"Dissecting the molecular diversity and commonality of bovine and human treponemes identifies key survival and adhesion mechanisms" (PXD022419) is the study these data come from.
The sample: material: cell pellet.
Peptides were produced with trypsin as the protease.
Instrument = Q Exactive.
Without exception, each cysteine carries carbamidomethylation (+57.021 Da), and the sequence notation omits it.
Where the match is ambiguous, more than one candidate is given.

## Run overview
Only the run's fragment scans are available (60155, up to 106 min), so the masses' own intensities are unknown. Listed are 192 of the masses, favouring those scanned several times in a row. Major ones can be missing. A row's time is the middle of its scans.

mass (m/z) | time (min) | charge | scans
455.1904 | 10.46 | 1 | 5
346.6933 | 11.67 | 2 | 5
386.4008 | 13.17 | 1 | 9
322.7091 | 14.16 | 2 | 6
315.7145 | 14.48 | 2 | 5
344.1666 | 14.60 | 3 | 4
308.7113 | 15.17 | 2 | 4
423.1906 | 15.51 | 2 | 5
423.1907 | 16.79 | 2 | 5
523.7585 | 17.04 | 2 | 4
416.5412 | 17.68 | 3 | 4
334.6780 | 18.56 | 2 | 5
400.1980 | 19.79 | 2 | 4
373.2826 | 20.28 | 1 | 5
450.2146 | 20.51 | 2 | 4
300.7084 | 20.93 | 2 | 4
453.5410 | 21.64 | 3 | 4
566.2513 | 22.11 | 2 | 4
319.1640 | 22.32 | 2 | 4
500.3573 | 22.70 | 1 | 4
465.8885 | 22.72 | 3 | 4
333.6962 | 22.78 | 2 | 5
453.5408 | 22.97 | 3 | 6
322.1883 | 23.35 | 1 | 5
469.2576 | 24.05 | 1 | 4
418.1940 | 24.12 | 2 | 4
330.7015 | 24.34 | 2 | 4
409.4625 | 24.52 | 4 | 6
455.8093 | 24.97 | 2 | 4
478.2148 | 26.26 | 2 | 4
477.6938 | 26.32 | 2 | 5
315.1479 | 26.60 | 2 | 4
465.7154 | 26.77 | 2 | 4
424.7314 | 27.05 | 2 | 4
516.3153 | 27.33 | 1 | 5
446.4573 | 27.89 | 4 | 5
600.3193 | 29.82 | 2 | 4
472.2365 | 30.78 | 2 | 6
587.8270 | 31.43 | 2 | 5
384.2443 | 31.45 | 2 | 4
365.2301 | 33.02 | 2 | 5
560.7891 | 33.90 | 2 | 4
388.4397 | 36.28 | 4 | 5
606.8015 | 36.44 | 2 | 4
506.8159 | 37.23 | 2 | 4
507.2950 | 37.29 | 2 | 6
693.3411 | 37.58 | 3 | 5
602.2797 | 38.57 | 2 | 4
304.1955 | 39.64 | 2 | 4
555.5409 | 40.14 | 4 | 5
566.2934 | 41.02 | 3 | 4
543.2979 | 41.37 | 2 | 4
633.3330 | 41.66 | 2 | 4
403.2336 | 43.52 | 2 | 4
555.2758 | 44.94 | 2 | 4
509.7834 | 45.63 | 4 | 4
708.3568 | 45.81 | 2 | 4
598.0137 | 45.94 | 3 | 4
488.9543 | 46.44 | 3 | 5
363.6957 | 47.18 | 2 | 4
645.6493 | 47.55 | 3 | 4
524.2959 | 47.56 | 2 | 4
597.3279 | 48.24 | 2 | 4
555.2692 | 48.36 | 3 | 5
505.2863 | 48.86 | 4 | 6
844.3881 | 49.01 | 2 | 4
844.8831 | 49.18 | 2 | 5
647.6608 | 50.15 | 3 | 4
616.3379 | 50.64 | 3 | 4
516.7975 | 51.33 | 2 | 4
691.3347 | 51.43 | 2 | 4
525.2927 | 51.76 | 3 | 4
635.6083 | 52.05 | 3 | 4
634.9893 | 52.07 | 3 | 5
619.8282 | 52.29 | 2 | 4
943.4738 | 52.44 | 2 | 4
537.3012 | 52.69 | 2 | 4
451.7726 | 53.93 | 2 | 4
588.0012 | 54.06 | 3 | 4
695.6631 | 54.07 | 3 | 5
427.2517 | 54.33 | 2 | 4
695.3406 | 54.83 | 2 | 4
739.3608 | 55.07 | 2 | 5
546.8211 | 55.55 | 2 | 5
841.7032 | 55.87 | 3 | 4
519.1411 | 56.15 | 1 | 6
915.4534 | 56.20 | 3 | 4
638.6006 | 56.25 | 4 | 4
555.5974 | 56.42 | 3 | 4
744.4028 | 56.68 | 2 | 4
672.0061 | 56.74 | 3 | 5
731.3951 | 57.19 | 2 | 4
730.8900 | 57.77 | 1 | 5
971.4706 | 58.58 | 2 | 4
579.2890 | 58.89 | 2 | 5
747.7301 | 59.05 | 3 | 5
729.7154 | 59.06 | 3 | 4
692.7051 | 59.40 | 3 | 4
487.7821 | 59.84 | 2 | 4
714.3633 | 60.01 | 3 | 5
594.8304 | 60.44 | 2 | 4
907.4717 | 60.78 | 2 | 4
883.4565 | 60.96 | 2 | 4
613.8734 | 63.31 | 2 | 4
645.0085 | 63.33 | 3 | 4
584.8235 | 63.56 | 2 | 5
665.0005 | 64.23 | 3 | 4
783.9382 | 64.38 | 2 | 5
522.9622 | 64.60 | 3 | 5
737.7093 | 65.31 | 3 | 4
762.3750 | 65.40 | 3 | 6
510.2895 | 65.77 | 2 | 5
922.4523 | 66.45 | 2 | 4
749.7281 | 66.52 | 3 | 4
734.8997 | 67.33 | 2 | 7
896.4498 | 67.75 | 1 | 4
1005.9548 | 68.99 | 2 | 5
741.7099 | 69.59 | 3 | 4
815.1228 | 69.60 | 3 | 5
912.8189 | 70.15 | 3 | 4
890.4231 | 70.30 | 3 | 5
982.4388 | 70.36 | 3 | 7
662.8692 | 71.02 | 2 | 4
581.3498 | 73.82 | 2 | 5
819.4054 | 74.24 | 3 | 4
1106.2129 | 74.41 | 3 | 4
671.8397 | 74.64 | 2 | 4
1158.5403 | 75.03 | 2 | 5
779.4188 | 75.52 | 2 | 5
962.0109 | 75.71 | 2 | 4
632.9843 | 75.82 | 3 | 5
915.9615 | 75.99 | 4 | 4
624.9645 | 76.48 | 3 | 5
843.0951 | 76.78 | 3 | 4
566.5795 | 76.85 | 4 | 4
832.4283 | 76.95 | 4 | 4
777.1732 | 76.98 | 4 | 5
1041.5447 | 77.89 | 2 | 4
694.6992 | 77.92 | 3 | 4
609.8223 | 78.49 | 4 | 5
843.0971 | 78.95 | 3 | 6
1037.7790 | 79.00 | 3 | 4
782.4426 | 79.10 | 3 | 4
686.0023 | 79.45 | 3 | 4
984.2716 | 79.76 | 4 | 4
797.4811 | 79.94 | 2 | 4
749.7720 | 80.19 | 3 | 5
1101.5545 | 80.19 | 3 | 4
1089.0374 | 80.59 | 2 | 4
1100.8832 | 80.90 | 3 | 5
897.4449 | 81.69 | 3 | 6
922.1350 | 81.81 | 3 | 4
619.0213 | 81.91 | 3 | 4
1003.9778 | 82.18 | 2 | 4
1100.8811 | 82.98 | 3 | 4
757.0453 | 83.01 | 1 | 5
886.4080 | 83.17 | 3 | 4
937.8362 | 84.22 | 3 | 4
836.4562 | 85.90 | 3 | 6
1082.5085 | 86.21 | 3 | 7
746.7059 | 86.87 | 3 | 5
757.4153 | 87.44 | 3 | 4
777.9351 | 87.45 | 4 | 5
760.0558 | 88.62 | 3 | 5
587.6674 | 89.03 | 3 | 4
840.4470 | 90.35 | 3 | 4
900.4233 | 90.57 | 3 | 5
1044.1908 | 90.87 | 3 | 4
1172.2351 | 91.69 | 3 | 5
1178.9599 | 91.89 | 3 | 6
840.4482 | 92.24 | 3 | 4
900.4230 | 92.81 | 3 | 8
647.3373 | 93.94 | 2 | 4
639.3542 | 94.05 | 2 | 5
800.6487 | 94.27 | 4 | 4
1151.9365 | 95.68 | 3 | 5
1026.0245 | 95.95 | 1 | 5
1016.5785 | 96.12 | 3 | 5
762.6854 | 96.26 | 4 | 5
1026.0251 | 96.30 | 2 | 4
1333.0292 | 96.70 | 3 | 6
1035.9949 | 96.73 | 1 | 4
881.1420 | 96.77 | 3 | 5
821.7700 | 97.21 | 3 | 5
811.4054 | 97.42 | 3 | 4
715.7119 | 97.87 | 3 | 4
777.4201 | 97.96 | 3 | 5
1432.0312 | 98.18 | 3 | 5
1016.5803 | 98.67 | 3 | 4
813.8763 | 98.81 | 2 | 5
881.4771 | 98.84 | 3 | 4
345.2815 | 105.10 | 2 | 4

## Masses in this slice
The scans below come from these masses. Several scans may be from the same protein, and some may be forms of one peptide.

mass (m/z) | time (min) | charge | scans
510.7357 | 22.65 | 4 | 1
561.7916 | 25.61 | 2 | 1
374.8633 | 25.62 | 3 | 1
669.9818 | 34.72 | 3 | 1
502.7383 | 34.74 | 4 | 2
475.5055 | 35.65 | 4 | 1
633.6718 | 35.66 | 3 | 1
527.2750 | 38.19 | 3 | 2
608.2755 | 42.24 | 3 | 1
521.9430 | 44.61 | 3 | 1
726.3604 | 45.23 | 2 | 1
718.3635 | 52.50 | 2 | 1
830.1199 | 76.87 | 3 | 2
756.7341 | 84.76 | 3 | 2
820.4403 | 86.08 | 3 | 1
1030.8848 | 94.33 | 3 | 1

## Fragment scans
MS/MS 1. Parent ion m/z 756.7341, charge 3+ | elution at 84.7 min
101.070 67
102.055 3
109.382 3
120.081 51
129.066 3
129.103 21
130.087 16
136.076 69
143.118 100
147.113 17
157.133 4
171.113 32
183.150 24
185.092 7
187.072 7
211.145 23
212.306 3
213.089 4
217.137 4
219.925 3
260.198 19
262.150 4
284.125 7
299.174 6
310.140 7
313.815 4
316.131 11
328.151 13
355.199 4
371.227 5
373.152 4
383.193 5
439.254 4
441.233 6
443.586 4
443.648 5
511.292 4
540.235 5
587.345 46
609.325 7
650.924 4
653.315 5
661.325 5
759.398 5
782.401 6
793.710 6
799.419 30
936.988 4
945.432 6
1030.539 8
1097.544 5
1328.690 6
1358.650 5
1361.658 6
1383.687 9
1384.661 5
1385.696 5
Fragment assignments: 147.113 (y1+ +K) | 260.198 (y2+ +I) | 587.345 (y5+ +PTE) | 799.419 (y7+ +PD) | 936.988 (y16++) | 171.113 (b2+ +GI) | 299.174 (b3+ +Q) | 759.398 (b7+) | 129.103 (y1-H2O+) | 130.087 (y1-NH3+) | 371.227 (y3-H2O+) | 782.401 (y7-NH3+) | 143.118 (a2+) | 183.150 (internal PL-CO) | 185.092 (internal PD-CO) | 211.145 (internal PL) | 213.089 (internal PD) | 310.140 (internal PDP) | 328.151 (internal PTE) | 441.233 (internal PTEI) | 540.235 (internal PDPTE) | 653.315 (internal PDPTEI) | 101.070 (Q immonium) | 102.055 (E immonium) | 136.076 (Y immonium)
Top candidate: GIQPLLDAVTYYLPDPTEIK with a sodium ion in place of a proton (+21.982 Da); the site is not settled [40%]; alternatively other [60%]

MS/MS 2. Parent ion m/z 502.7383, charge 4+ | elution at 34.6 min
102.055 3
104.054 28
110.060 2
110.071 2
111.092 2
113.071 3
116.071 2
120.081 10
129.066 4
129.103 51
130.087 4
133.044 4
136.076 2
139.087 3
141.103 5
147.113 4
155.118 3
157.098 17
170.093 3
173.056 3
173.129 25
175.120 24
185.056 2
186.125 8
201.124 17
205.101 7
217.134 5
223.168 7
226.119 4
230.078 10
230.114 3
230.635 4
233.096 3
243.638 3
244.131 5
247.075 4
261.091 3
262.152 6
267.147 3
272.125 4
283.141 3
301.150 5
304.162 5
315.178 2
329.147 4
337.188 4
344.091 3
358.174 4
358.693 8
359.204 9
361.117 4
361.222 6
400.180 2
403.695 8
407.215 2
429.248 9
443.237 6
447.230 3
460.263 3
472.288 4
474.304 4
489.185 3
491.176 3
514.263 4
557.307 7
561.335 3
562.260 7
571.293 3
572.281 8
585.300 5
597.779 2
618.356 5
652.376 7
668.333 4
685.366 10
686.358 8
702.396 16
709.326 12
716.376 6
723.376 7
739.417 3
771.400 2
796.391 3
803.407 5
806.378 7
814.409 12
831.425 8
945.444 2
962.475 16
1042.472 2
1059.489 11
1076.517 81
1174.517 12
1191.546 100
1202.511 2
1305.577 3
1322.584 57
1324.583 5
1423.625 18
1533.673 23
Fragment assignments: 175.120 (y1+ +R) | 304.162 (y2+ +E) | 460.263 (y3+ +R) | 230.635 (y3++) | 702.396 (y5+ +LE) | 831.425 (y6+ +E) | 962.475 (y7+ +M) | 1076.517 (y8+ +N) | 1191.546 (y9+ +D) | 1322.584 (y10+ +M) | 1423.625 (y11+ +T) | 186.125 (b2+ +GK) | 301.150 (b3+ +D) | 358.174 (b4+ +G) | 514.263 (b6+ +VG) | 585.300 (b7+ +A) | 443.237 (y3-NH3+) | 571.293 (y4-H2O+) | 572.281 (y4-NH3+) | 685.366 (y5-NH3+) | 814.409 (y6-NH3+) | 407.215 (y6-H2O++) | 945.444 (y7-NH3+) | 1059.489 (y8-NH3+) | 1174.517 (y9-NH3+) | 1533.673 (y13-H2O+) | 283.141 (b3-H2O+) | 668.333 (b8-H2O+) | 557.307 (a7+) | 129.066 (internal GA) | 129.103 (internal GV-CO) | 157.098 (internal GV) | 173.056 (internal DG) | 205.101 (internal TM-CO) | 230.078 (internal DN) | 230.114 (internal GAT) | 233.096 (internal TM) | 244.131 (internal KD) | 247.075 (internal MD) | 261.091 (internal ME) | 272.125 (internal DGV) | 329.147 (internal DGVG) | 361.117 (internal MDN) | 102.055 (E immonium) | 104.054 (M immonium)
Top candidate: GKDGVGATMDNMELERER [98%]
Probably mixed in: SLSPM[+15.9949]IPSR, 2+, precursor 502.27. Ions: 201.124 (b2+) | 262.152 (y2+) | 359.204 (y3+) | 472.288 (y4+) | 716.376 (y6+) | 803.407 (y7+)

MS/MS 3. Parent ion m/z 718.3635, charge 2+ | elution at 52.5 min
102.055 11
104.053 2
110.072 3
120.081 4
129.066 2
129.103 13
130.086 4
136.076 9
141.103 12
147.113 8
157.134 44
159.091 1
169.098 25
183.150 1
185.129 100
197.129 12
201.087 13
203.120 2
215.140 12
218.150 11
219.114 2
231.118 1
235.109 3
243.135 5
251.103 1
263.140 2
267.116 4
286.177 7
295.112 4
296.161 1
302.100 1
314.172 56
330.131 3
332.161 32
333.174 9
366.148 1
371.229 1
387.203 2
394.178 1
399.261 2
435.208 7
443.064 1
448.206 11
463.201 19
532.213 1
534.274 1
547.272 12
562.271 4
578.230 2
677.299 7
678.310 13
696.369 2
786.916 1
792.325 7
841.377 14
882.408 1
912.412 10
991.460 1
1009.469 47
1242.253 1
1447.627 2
Fragment assignments: 147.113 (y1+ +K) | 218.150 (y2+ +A) | 333.174 (y3+ +D) | 448.206 (y4+ +D) | 547.272 (y5+ +V) | 678.310 (y6+ +M) | 841.377 (y7+ +Y) | 912.412 (y8+ +A) | 1009.469 (y9+ +P) | 185.129 (b2+ +LA) | 314.172 (b3+ +E) | 129.103 (y1-H2O+) | 130.086 (y1-NH3+) | 991.460 (y9-H2O+) | 296.161 (b3-H2O+) | 157.134 (a2+) | 286.177 (a3+) | 141.103 (internal PA-CO) | 169.098 (internal PA) | 201.087 (internal AE) | 203.120 (internal MV-CO) | 215.140 (internal EI-CO) | 231.118 (internal MV) | 235.109 (internal AY) | 243.135 (internal EI) | 267.116 (internal YM-CO) | 295.112 (internal YM) | 302.100 (internal DDA) | 330.131 (internal VDD) | 332.161 (internal PAY) | 366.148 (internal AYM) | 394.178 (internal YMV) | 463.201 (internal PAYM) | 562.271 (internal PAYMV) | 677.299 (internal PAYMVD) | 102.055 (E immonium) | 104.053 (M immonium) | 136.076 (Y immonium)
Top candidate: LAEIPAYMVDDAK [99%]

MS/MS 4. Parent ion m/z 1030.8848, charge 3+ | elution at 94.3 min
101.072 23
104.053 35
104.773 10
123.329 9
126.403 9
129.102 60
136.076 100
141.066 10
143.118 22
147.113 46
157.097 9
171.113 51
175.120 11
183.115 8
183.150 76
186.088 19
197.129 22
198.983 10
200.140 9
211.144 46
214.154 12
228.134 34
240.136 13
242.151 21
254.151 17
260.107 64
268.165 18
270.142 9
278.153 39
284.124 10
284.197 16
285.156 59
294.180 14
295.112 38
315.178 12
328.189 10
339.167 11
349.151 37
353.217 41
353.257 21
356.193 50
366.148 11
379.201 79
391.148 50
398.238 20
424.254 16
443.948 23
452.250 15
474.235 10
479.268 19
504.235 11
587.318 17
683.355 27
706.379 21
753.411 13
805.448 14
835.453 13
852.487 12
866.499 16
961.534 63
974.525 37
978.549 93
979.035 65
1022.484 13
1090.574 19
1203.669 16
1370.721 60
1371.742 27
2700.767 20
Fragment assignments: 147.113 (y1+ +K) | 278.153 (y2+ +M) | 379.201 (y3+ +T) | 706.379 (y6+ +DLV) | 805.448 (y7+ +V) | 961.534 (y9+ +GV) | 1090.574 (y10+ +E) | 1203.669 (y11+ +L) | 978.549 (y18++) | 171.113 (b2+ +LG) | 284.197 (b3+ +L) | 398.238 (b4+ +N) | 1022.484 (b9+) | 129.102 (y1-H2O+) | 452.250 (b5-NH3+) | 143.118 (a2+) | 268.165 (internal PIG) | 285.156 (internal GLN) | 328.189 (internal VDL) | 349.151 (internal NAY) | 356.193 (internal GLNA) | 366.148 (internal AYM) | 391.148 (internal MMQ) | 101.072 (Q immonium) | 104.053 (M immonium) | 136.076 (Y immonium)
Top candidate: LGLNAYMMQLPIGLEDKLEGVVDLVTMK [90%]

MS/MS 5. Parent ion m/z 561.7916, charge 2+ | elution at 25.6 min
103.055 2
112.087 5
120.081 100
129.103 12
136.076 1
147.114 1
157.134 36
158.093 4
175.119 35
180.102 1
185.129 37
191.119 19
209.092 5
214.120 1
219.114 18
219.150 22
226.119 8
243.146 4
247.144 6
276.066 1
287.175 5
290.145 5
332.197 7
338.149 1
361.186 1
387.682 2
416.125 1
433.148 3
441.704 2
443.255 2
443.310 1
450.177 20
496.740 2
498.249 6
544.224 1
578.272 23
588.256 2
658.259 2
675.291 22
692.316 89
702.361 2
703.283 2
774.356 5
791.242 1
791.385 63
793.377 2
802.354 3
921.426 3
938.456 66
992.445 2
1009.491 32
Fragment assignments: 175.119 (y1+ +R) | 290.145 (y2+ +D) | 450.177 (y3+ +C) | 578.272 (y4+ +K) | 692.316 (y5+ +N) | 791.385 (y6+ +V) | 938.456 (y7+ +F) | 1009.491 (y8+ +A) | 185.129 (b2+ +IA) | 332.197 (b3+ +F) | 158.093 (y1-NH3+) | 433.148 (y3-NH3+) | 675.291 (y5-NH3+) | 338.149 (y5-NH3++) | 774.356 (y6-NH3+) | 387.682 (y6-NH3++) | 921.426 (y7-NH3+) | 496.740 (y8-NH3++) | 157.134 (a2+) | 191.119 (internal AF-CO) | 214.120 (internal VN) | 219.114 (internal AF) | 219.150 (internal FV-CO) | 243.146 (internal NK) | 247.144 (internal FV) | 276.066 (internal CD) | 361.186 (internal FVN) | 112.087 (R-NH3 immonium) | 120.081 (F immonium)
Top candidate: IAFVNKCDR [99%]

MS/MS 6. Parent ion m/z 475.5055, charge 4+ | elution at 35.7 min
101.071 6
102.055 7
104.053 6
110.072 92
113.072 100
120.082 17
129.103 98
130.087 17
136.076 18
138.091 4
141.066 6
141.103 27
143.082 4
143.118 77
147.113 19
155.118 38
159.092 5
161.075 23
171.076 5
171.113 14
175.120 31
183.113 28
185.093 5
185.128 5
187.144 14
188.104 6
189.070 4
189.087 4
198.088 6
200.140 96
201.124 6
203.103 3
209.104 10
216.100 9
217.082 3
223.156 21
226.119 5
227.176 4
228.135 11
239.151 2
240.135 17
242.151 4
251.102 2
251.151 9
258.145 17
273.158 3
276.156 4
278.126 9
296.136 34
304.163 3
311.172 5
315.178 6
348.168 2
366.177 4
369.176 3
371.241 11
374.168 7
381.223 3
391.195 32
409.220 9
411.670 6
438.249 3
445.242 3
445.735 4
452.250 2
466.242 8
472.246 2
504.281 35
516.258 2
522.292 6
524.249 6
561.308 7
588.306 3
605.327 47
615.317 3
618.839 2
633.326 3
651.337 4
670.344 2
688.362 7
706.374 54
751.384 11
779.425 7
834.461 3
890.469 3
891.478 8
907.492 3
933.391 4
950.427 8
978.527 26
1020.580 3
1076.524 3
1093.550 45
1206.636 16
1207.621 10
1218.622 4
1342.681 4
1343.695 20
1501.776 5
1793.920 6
Fragment assignments: 175.120 (y1+ +R) | 304.163 (y2+ +E) | 391.195 (y3+ +S) | 504.281 (y4+ +L) | 605.327 (y5+ +T) | 706.374 (y6+ +T) | 834.461 (y7+ +K) | 978.527 (y9+ +SG) | 1093.550 (y10+ +D) | 1206.636 (y11+ +I) | 1343.695 (y12+ +H) | 472.246 (y13+++ +A) | 1501.776 (y14+ +S) | 751.384 (y14++) | 228.135 (b2+ +NI) | 374.168 (y3-NH3+) | 588.306 (y5-NH3+) | 688.362 (y6-H2O+) | 409.220 (y7-NH3++) | 1076.524 (y10-NH3+) | 200.140 (a2+) | 240.135 (internal GIS-H2O) | 258.145 (internal GIS) | 273.158 (internal SGK) | 278.126 (internal SAH-H2O) | 296.136 (internal SAH) | 366.177 (internal HID) | 102.055 (E immonium) | 110.072 (H immonium)
Top candidate: NIGISAHIDSGKTTLSER [99%]
Probably mixed in: GMNTIQKEFVEK, 3+, precursor 475.25. Ions: 147.113 (y1+) | 189.070 (b2+) | 276.156 (y2+) | 522.292 (y4+) | 651.337 (y5+) | 907.492 (y7+) | 1020.580 (y8+)

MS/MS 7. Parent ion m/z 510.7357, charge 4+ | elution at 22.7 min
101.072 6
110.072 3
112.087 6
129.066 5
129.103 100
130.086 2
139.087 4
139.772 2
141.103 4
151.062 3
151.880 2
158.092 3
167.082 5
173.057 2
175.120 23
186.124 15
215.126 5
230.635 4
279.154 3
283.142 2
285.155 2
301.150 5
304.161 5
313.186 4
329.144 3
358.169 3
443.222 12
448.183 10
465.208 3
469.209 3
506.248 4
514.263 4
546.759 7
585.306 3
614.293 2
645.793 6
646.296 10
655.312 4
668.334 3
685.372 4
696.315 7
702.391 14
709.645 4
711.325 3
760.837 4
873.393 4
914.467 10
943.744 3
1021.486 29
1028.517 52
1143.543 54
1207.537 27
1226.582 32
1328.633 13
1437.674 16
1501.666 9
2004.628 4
Compared with scan 2, this peptide measures about 31.99 Da heavier. Shared peaks include scan 2's b3+, b4+, b6+, b7+, y1+, y2+, y3++ and y5+.
Fragment assignments: 175.120 (y1+ +R) | 304.161 (y2+ +E) | 230.635 (y3++ +R) | 702.391 (y5+ +LE) | 546.759 (y8++ +NM[+15.9949]E) | 1207.537 (y9+ +D) | 186.124 (b2+ +GK) | 301.150 (b3+ +D) | 358.169 (b4+ +G) | 514.263 (b6+ +VG) | 585.306 (b7+ +A) | 158.092 (y1-NH3+) | 914.467 (y7-CH4SO+) | 1028.517 (y8-CH4SO+) | 1143.543 (y9-CH4SO+) | 283.142 (b3-H2O+) | 668.334 (b8-H2O+) | 285.155 (internal GVGA) | 329.144 (internal DGVG) | 112.087 (R-NH3 immonium)
Top candidate: GKDGVGATM[+15.9949]DNM[+15.9949]ELERER [99%]

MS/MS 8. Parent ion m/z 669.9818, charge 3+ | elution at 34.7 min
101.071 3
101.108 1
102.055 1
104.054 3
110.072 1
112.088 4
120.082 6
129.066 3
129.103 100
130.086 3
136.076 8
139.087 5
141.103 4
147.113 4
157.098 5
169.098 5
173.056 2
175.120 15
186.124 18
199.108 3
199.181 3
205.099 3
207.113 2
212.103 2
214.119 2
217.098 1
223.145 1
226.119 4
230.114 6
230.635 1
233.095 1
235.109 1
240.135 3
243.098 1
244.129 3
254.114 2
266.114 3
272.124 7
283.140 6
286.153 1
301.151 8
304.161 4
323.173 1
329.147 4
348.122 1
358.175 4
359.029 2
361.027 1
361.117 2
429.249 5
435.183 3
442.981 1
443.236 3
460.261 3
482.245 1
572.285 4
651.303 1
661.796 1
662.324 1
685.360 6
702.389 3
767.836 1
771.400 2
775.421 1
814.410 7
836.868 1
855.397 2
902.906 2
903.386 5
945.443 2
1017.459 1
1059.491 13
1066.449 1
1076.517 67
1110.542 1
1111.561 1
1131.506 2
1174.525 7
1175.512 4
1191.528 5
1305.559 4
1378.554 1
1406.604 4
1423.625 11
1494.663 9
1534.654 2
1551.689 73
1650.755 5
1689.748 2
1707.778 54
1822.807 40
Same neutral mass as scan 2, at another charge and at about the same time. Recurring here: that scan's b4+, y1+, y2+, y3+, y3++, y5+, y8+ and y11+.
Fragment assignments: 175.120 (y1+ +R) | 304.161 (y2+ +E) | 460.261 (y3+ +R) | 230.635 (y3++) | 702.389 (y5+ +LE) | 1076.517 (y8+ +NME) | 661.796 (y10++ +MD) | 1423.625 (y11+ +T) | 1494.663 (y12+ +A) | 1551.689 (y13+ +G) | 1650.755 (y14+ +V) | 1707.778 (y15+ +G) | 1822.807 (y16+ +D) | 186.124 (b2+ +GK) | 301.151 (b3+ +D) | 358.175 (b4+ +G) | 286.153 (y2-H2O+) | 443.236 (y3-NH3+) | 572.285 (y4-NH3+) | 685.360 (y5-NH3+) | 814.410 (y6-NH3+) | 945.443 (y7-NH3+) | 1059.491 (y8-NH3+) | 1174.525 (y9-NH3+) | 1305.559 (y10-NH3+) | 1406.604 (y11-NH3+) | 1534.654 (y13-NH3+) | 767.836 (y13-NH3++) | 902.906 (y16-H2O++) | 903.386 (y16-NH3++) | 169.098 (b2-NH3+) | 283.140 (b3-H2O+) | 101.071 (internal GA-CO) | 129.066 (internal GA) | 129.103 (internal GV-CO) | 157.098 (internal GV) | 173.056 (internal DG) | 205.099 (internal TM-CO) | 212.103 (internal GAT-H2O) | 214.119 (internal GVG) | 230.114 (internal GAT) | 233.095 (internal TM) | 244.129 (internal KD) | 272.124 (internal DGV) | 329.147 (internal DGVG) | 348.122 (internal TMD) | 361.117 (internal MDN) | 101.108 (K immonium) | 102.055 (E immonium) | 104.054 (M immonium) | 112.088 (R-NH3 immonium)
Top candidate: GKDGVGATMDNMELERER [99%]

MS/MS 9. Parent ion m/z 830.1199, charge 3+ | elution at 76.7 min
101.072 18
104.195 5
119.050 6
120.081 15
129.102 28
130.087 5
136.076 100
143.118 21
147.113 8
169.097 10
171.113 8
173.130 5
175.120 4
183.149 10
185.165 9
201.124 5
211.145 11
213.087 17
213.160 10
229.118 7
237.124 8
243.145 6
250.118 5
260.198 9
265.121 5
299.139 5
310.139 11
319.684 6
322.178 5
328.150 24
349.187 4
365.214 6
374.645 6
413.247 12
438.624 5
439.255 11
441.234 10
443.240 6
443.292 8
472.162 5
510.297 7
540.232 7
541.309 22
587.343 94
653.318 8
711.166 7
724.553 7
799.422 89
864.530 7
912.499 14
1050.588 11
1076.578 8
Fragment assignments: 147.113 (y1+ +K) | 260.198 (y2+ +I) | 587.343 (y5+ +PTE) | 799.422 (y7+ +PD) | 912.499 (y8+ +L) | 243.145 (b2+ +NK) | 413.247 (b4+ +GI) | 541.309 (b5+ +Q) | 319.684 (b6++ +P) | 864.530 (b8+ +LL) | 1050.588 (b10+ +DA) | 129.102 (y1-H2O+) | 130.087 (y1-NH3+) | 143.118 (internal GI-CO) | 171.113 (internal GI) | 173.130 (internal VT-CO) | 183.149 (internal PL-CO) | 201.124 (internal VT) | 211.145 (internal PL) | 213.087 (internal PD) | 229.118 (internal LD) | 310.139 (internal PDP) | 328.150 (internal PTE) | 439.255 (internal PLLD) | 441.234 (internal PTEI) | 540.232 (internal PDPTE) | 653.318 (internal PDPTEI) | 101.072 (Q immonium) | 136.076 (Y immonium)
Top candidate: NKGIQPLLDAVTYYLPDPTEIK [99%]

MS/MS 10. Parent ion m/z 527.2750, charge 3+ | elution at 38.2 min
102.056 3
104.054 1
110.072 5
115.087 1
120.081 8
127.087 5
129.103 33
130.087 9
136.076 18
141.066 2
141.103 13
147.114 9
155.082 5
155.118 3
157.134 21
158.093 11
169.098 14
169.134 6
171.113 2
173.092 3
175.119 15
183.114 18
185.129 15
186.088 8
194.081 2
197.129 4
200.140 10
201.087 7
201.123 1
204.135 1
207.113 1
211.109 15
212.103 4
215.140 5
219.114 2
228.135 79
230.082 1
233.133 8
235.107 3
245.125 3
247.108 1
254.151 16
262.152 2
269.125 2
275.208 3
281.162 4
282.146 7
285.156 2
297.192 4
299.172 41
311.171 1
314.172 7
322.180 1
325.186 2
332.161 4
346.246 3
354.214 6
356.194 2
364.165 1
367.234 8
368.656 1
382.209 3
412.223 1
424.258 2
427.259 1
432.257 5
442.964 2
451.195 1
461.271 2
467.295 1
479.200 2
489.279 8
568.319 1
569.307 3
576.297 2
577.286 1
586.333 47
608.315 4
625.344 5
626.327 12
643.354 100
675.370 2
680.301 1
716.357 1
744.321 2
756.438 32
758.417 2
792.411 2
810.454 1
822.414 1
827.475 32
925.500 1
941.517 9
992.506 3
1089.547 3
Compared with scan 3, the neutral mass is about 144.09 Da heavier. Recurring here: scan 3's b2+, b3+ and y1+. Moved by the same mass: that scan's y6+ to 822.414 (y7+ here).
Fragment assignments: 147.114 (y1+ +K) | 275.208 (y2+ +K) | 346.246 (y3+ +A) | 461.271 (y4+ +D) | 576.297 (y5+ +D) | 675.370 (y6+ +V) | 822.414 (y7+ +M[+15.9949]) | 577.286 (y10++ +PAY) | 185.129 (b2+ +LA) | 314.172 (b3+ +E) | 427.259 (b4+ +I) | 758.417 (b7+ +PAY) | 129.103 (y1-H2O+) | 130.087 (y1-NH3+) | 992.506 (y9-CH4SO+) | 157.134 (a2+) | 102.056 (E immonium) | 104.054 (M immonium) | 136.076 (Y immonium)
Top candidate: LAEIPAYM[+15.9949]VDDAKK [90%]
Probably mixed in: LNALGPGGLSR, 2+, precursor 527.81. Ions: 175.119 (y1+) | 228.135 (b2+) | 262.152 (y2+) | 299.172 (b3+) | 432.257 (y4+) | 489.279 (y5+) | 586.333 (y6+) | 643.354 (y7+) | 756.438 (y8+) | 827.475 (y9+) | 941.517 (y10+)

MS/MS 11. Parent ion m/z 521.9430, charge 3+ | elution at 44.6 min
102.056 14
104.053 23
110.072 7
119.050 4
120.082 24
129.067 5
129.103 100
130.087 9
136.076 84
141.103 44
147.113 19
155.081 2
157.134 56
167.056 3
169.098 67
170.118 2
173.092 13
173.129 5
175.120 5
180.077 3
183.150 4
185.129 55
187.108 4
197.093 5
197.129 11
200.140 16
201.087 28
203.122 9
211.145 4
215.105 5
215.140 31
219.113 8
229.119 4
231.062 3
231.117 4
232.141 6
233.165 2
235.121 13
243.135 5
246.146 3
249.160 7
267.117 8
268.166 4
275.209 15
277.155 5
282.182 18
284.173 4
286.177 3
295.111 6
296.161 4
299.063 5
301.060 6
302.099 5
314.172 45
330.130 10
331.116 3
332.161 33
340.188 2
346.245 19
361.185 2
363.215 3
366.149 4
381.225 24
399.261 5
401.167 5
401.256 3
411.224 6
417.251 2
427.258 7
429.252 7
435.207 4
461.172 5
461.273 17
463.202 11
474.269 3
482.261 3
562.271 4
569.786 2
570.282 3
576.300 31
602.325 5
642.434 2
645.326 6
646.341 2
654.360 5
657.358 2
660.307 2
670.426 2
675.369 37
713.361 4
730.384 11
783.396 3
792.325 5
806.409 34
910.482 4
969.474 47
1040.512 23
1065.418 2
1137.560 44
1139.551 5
Against scan 10, the neutral mass is about 16.00 Da lighter. Recurring here: that scan's b3+, b4+, y1+, y2+, y3+, y4+, y5+ and y6+. Shifted by that mass: scan 10's y7+ to 806.409.
Fragment assignments: 147.113 (y1+ +K) | 275.209 (y2+ +K) | 346.245 (y3+ +A) | 461.273 (y4+ +D) | 576.300 (y5+ +D) | 675.369 (y6+ +V) | 806.409 (y7+ +M) | 969.474 (y8+ +Y) | 1040.512 (y9+ +A) | 1137.560 (y10+ +P) | 185.129 (b2+ +LA) | 314.172 (b3+ +E) | 427.258 (b4+ +I) | 129.103 (y1-H2O+) | 130.087 (y1-NH3+) | 657.358 (y6-H2O+) | 296.161 (b3-H2O+) | 157.134 (a2+) | 286.177 (a3+) | 399.261 (a4+) | 141.103 (internal PA-CO) | 169.098 (internal PA) | 173.092 (internal AE-CO) | 183.150 (internal IP-CO) | 187.108 (internal VD-CO) | 200.140 (internal AK) | 201.087 (internal AE) | 203.122 (internal MV-CO) | 211.145 (internal IP) | 215.105 (internal VD) | 215.140 (internal EI-CO) | 231.062 (internal DD) | 231.117 (internal MV) | 243.135 (internal EI) | 267.117 (internal YM-CO) | 282.182 (internal IPA) | 295.111 (internal YM) | 302.099 (internal DDA) | 330.130 (internal VDD) | 332.161 (internal PAY) | 340.188 (internal EIP) | 366.149 (internal AYM) | 401.167 (internal VDDA) | 411.224 (internal AEIP) | 461.172 (internal MVDD) | 463.202 (internal PAYM) | 562.271 (internal PAYMV) | 102.056 (E immonium) | 104.053 (M immonium) | 136.076 (Y immonium)
Top candidate: LAEIPAYMVDDAKK [99%]

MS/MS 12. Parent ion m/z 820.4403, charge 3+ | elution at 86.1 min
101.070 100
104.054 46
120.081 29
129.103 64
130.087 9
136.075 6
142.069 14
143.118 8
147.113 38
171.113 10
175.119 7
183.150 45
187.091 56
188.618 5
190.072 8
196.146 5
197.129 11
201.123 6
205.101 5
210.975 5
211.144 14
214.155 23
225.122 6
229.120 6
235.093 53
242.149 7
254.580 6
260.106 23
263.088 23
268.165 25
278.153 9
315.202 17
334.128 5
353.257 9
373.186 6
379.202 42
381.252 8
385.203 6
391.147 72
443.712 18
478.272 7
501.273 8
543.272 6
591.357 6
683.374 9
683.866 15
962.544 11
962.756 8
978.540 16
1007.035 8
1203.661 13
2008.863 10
Against scan 4, this peptide measures about 631.33 Da lighter. The peaks in common include scan 4's y1+, y2+, y3+, y11+ and y18++. Shifted by that mass: scan 4's b9+ to 391.147 (b3+ here).
Fragment assignments: 147.113 (y1+ +K) | 278.153 (y2+ +M) | 379.202 (y3+ +T) | 478.272 (y4+ +V) | 591.357 (y5+ +L) | 1203.661 (y11+) | 978.540 (y18++) | 263.088 (b2+ +MM) | 391.147 (b3+ +Q) | 129.103 (y1-H2O+) | 130.087 (y1-NH3+) | 235.093 (a2+) | 268.165 (internal PIG) | 381.252 (internal LPIG) | 101.070 (Q immonium) | 104.054 (M immonium)
Top candidate: MMQLPIGLEDKLEGVVDLVTMK [90%]

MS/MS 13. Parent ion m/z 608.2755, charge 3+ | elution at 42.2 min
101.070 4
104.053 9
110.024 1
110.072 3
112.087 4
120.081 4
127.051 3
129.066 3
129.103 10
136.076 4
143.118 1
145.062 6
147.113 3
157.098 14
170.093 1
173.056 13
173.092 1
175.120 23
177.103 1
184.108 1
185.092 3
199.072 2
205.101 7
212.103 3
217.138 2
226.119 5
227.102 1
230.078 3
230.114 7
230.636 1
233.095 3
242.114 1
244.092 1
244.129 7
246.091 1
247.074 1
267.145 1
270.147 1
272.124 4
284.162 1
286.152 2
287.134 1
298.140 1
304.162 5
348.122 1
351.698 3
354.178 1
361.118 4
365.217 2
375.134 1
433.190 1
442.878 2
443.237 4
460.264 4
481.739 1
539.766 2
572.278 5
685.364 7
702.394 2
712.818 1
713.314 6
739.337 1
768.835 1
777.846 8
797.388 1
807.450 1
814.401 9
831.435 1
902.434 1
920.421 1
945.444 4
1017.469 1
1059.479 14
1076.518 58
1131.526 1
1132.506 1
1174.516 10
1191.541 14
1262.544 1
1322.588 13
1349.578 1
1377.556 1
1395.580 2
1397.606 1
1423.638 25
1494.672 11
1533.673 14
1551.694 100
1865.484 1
Relative to scan 8, this peptide measures about 185.12 Da lighter. Shared peaks include that scan's y2+, y3+, y3++, y5+, y8+, y11+, y12+ and y13+. Shifted by that mass: that scan's b4+ to 173.056 (b2+ here).
Fragment assignments: 175.120 (y1+ +R) | 304.162 (y2+ +E) | 460.264 (y3+ +R) | 230.636 (y3++) | 702.394 (y5+ +LE) | 351.698 (y5++) | 831.435 (y6+ +E) | 481.739 (y7++ +M) | 1076.518 (y8+ +N) | 1191.541 (y9+ +D) | 1322.588 (y10+ +M) | 1423.638 (y11+ +T) | 1494.672 (y12+ +A) | 1551.694 (y13+ +G) | 173.056 (b2+ +DG) | 272.124 (b3+ +V) | 286.152 (y2-H2O+) | 287.134 (y2-NH3+) | 443.237 (y3-NH3+) | 572.278 (y4-NH3+) | 685.364 (y5-NH3+) | 814.401 (y6-NH3+) | 945.444 (y7-NH3+) | 1174.516 (y9-NH3+) | 1533.673 (y13-H2O+) | 145.062 (a2+) | 244.129 (a3+) | 101.070 (internal GA-CO) | 129.066 (internal GA) | 129.103 (internal GV-CO) | 157.098 (internal GV) | 173.092 (internal AT) | 205.101 (internal TM-CO) | 212.103 (internal GAT-H2O) | 230.078 (internal DN) | 230.114 (internal GAT) | 233.095 (internal TM) | 246.091 (internal NM) | 247.074 (internal MD) | 348.122 (internal TMD) | 361.118 (internal MDN) | 375.134 (internal NME) | 104.053 (M immonium) | 112.087 (R-NH3 immonium)
Top candidate: DGVGATMDNMELERER [99%]

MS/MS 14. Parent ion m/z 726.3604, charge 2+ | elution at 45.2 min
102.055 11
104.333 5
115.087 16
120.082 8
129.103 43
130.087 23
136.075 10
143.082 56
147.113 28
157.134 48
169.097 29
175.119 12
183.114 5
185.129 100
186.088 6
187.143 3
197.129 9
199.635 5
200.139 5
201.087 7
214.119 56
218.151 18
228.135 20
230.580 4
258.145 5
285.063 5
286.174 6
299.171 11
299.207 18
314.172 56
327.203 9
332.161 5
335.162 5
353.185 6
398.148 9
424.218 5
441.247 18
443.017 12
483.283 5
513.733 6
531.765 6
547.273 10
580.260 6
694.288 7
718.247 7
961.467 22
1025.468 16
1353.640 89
Against scan 3, the neutral mass is about 15.99 Da heavier. Recurring here: scan 3's b2+, b3+, y1+, y2+ and y5+. Shifted by that mass: scan 3's y9+ to 1025.468.
Fragment assignments: 147.113 (y1+ +K) | 218.151 (y2+ +A) | 547.273 (y5+ +VDD) | 1025.468 (y9+) | 185.129 (b2+ +LA) | 314.172 (b3+ +E) | 129.103 (y1-H2O+) | 130.087 (y1-NH3+) | 200.139 (y2-H2O+) | 961.467 (y9-CH4SO+) | 157.134 (a2+) | 286.174 (a3+) | 332.161 (internal PAY) | 102.055 (E immonium) | 136.075 (Y immonium)
Top candidate: LAEIPAYM[+15.9949]VDDAK [99%]

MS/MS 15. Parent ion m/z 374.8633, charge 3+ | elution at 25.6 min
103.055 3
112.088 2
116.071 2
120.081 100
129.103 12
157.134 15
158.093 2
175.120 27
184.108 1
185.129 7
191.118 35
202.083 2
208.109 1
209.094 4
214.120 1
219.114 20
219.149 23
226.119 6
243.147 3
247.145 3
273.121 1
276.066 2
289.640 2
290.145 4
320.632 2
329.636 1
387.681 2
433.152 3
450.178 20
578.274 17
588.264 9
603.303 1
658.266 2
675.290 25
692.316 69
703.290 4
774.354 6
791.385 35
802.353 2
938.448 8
The same neutral mass as scan 5, in a different charge state and at about the same time. The peaks in common include scan 5's b2+, y1+, y2+, y3+, y4+, y5+, y6+ and y7+.
Fragment assignments: 175.120 (y1+ +R) | 290.145 (y2+ +D) | 450.178 (y3+ +C) | 578.274 (y4+ +K) | 289.640 (y4++) | 692.316 (y5+ +N) | 791.385 (y6+ +V) | 938.448 (y7+ +F) | 185.129 (b2+ +IA) | 158.093 (y1-NH3+) | 273.121 (y2-NH3+) | 433.152 (y3-NH3+) | 675.290 (y5-NH3+) | 774.354 (y6-NH3+) | 387.681 (y6-NH3++) | 157.134 (a2+) | 191.118 (internal AF-CO) | 214.120 (internal VN) | 219.114 (internal AF) | 219.149 (internal FV-CO) | 243.147 (internal NK) | 247.145 (internal FV) | 276.066 (internal CD) | 112.088 (R-NH3 immonium) | 120.081 (F immonium)
Top candidate: IAFVNKCDR [99%]

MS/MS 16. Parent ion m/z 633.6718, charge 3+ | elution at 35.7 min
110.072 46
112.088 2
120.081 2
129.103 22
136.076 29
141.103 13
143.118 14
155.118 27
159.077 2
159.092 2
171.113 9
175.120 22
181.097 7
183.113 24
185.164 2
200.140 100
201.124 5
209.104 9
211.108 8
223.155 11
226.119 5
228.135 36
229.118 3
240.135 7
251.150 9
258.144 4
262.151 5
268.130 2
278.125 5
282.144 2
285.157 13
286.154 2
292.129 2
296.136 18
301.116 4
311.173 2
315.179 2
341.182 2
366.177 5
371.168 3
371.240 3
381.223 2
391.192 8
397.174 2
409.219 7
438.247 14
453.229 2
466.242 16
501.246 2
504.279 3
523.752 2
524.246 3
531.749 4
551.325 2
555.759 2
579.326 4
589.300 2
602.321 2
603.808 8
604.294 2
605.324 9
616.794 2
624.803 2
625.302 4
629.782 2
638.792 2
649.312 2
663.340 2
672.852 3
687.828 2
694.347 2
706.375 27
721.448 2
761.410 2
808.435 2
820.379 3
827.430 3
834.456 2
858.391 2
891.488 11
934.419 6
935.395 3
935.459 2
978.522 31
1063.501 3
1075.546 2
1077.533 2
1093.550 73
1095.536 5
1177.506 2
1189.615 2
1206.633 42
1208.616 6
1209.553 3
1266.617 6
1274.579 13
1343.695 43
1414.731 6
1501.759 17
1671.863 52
The same neutral mass as scan 6, at another charge and at about the same time. Shared peaks include scan 6's y4+, y5+, y6+, y9+, y10+, y11+, y12+ and y14+.
Fragment assignments: 175.120 (y1+ +R) | 391.192 (y3+ +SE) | 504.279 (y4+ +L) | 605.324 (y5+ +T) | 706.375 (y6+ +T) | 891.488 (y8+ +GK) | 978.522 (y9+ +S) | 1093.550 (y10+ +D) | 1206.633 (y11+ +I) | 1343.695 (y12+ +H) | 1414.731 (y13+ +A) | 1501.759 (y14+ +S) | 1671.863 (y16+ +GI) | 228.135 (b2+ +NI) | 285.157 (b3+ +G) | 286.154 (y2-H2O+) | 409.219 (y7-NH3++) | 1075.546 (y10-H2O+) | 1189.615 (y11-NH3+) | 663.340 (y12-H2O++) | 827.430 (y16-H2O++) | 211.108 (b2-NH3+) | 268.130 (b3-NH3+) | 200.140 (a2+) | 143.118 (internal IG-CO) | 159.077 (internal SA) | 171.113 (internal IG) | 183.113 (internal IS-H2O) | 201.124 (internal IS) | 209.104 (internal AH) | 223.155 (internal HI-CO) | 229.118 (internal ID) | 240.135 (internal GIS-H2O) | 251.150 (internal HI) | 258.144 (internal GIS) | 278.125 (internal SAH-H2O) | 296.136 (internal SAH) | 366.177 (internal HID) | 110.072 (H immonium) | 112.088 (R-NH3 immonium)
Top candidate: NIGISAHIDSGKTTLSER [99%]

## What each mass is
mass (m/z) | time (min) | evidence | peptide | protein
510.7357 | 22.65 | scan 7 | GKDGVGATM[+15.9949]DNM[+15.9949]ELERER | fusA
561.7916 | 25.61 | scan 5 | IAFVNKCDR | fusA
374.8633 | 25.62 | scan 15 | IAFVNKCDR | fusA
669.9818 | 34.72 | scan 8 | GKDGVGATMDNMELERER | fusA
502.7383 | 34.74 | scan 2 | GKDGVGATMDNMELERER | fusA
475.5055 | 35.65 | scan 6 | NIGISAHIDSGKTTLSER | fusA
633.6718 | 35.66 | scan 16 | NIGISAHIDSGKTTLSER | fusA
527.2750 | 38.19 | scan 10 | LAEIPAYM[+15.9949]VDDAKK | fusA
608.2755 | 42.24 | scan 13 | DGVGATMDNMELERER | fusA
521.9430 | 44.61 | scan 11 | LAEIPAYMVDDAKK | fusA
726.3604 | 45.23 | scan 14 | LAEIPAYM[+15.9949]VDDAK | fusA
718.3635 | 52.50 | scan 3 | LAEIPAYMVDDAK | fusA
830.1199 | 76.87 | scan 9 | NKGIQPLLDAVTYYLPDPTEIK | fusA
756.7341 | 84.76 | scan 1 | GIQPLLDAVTYYLPDPTEIK + a sodium ion in place of a proton (+21.982 Da) (site open) (only a guess) | fusA, if the peptide is right
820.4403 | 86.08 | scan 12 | MMQLPIGLEDKLEGVVDLVTMK | fusA
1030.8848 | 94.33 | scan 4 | LGLNAYMMQLPIGLEDKLEGVVDLVTMK | fusA

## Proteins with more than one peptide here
- Scans 2, 3, 4, 5, 6, 7, 8, 9, 10, 11, 12, 13, 14, 15 and 16: 9 peptides of Elongation factor G (fusA, A0A0B7GY56, Treponema phagedenis). These scans cover residues 10-27, 43-60, 132-140, 156-183, 197-210 and 264-285 of its 695 residues. Scan 1 may belong here too.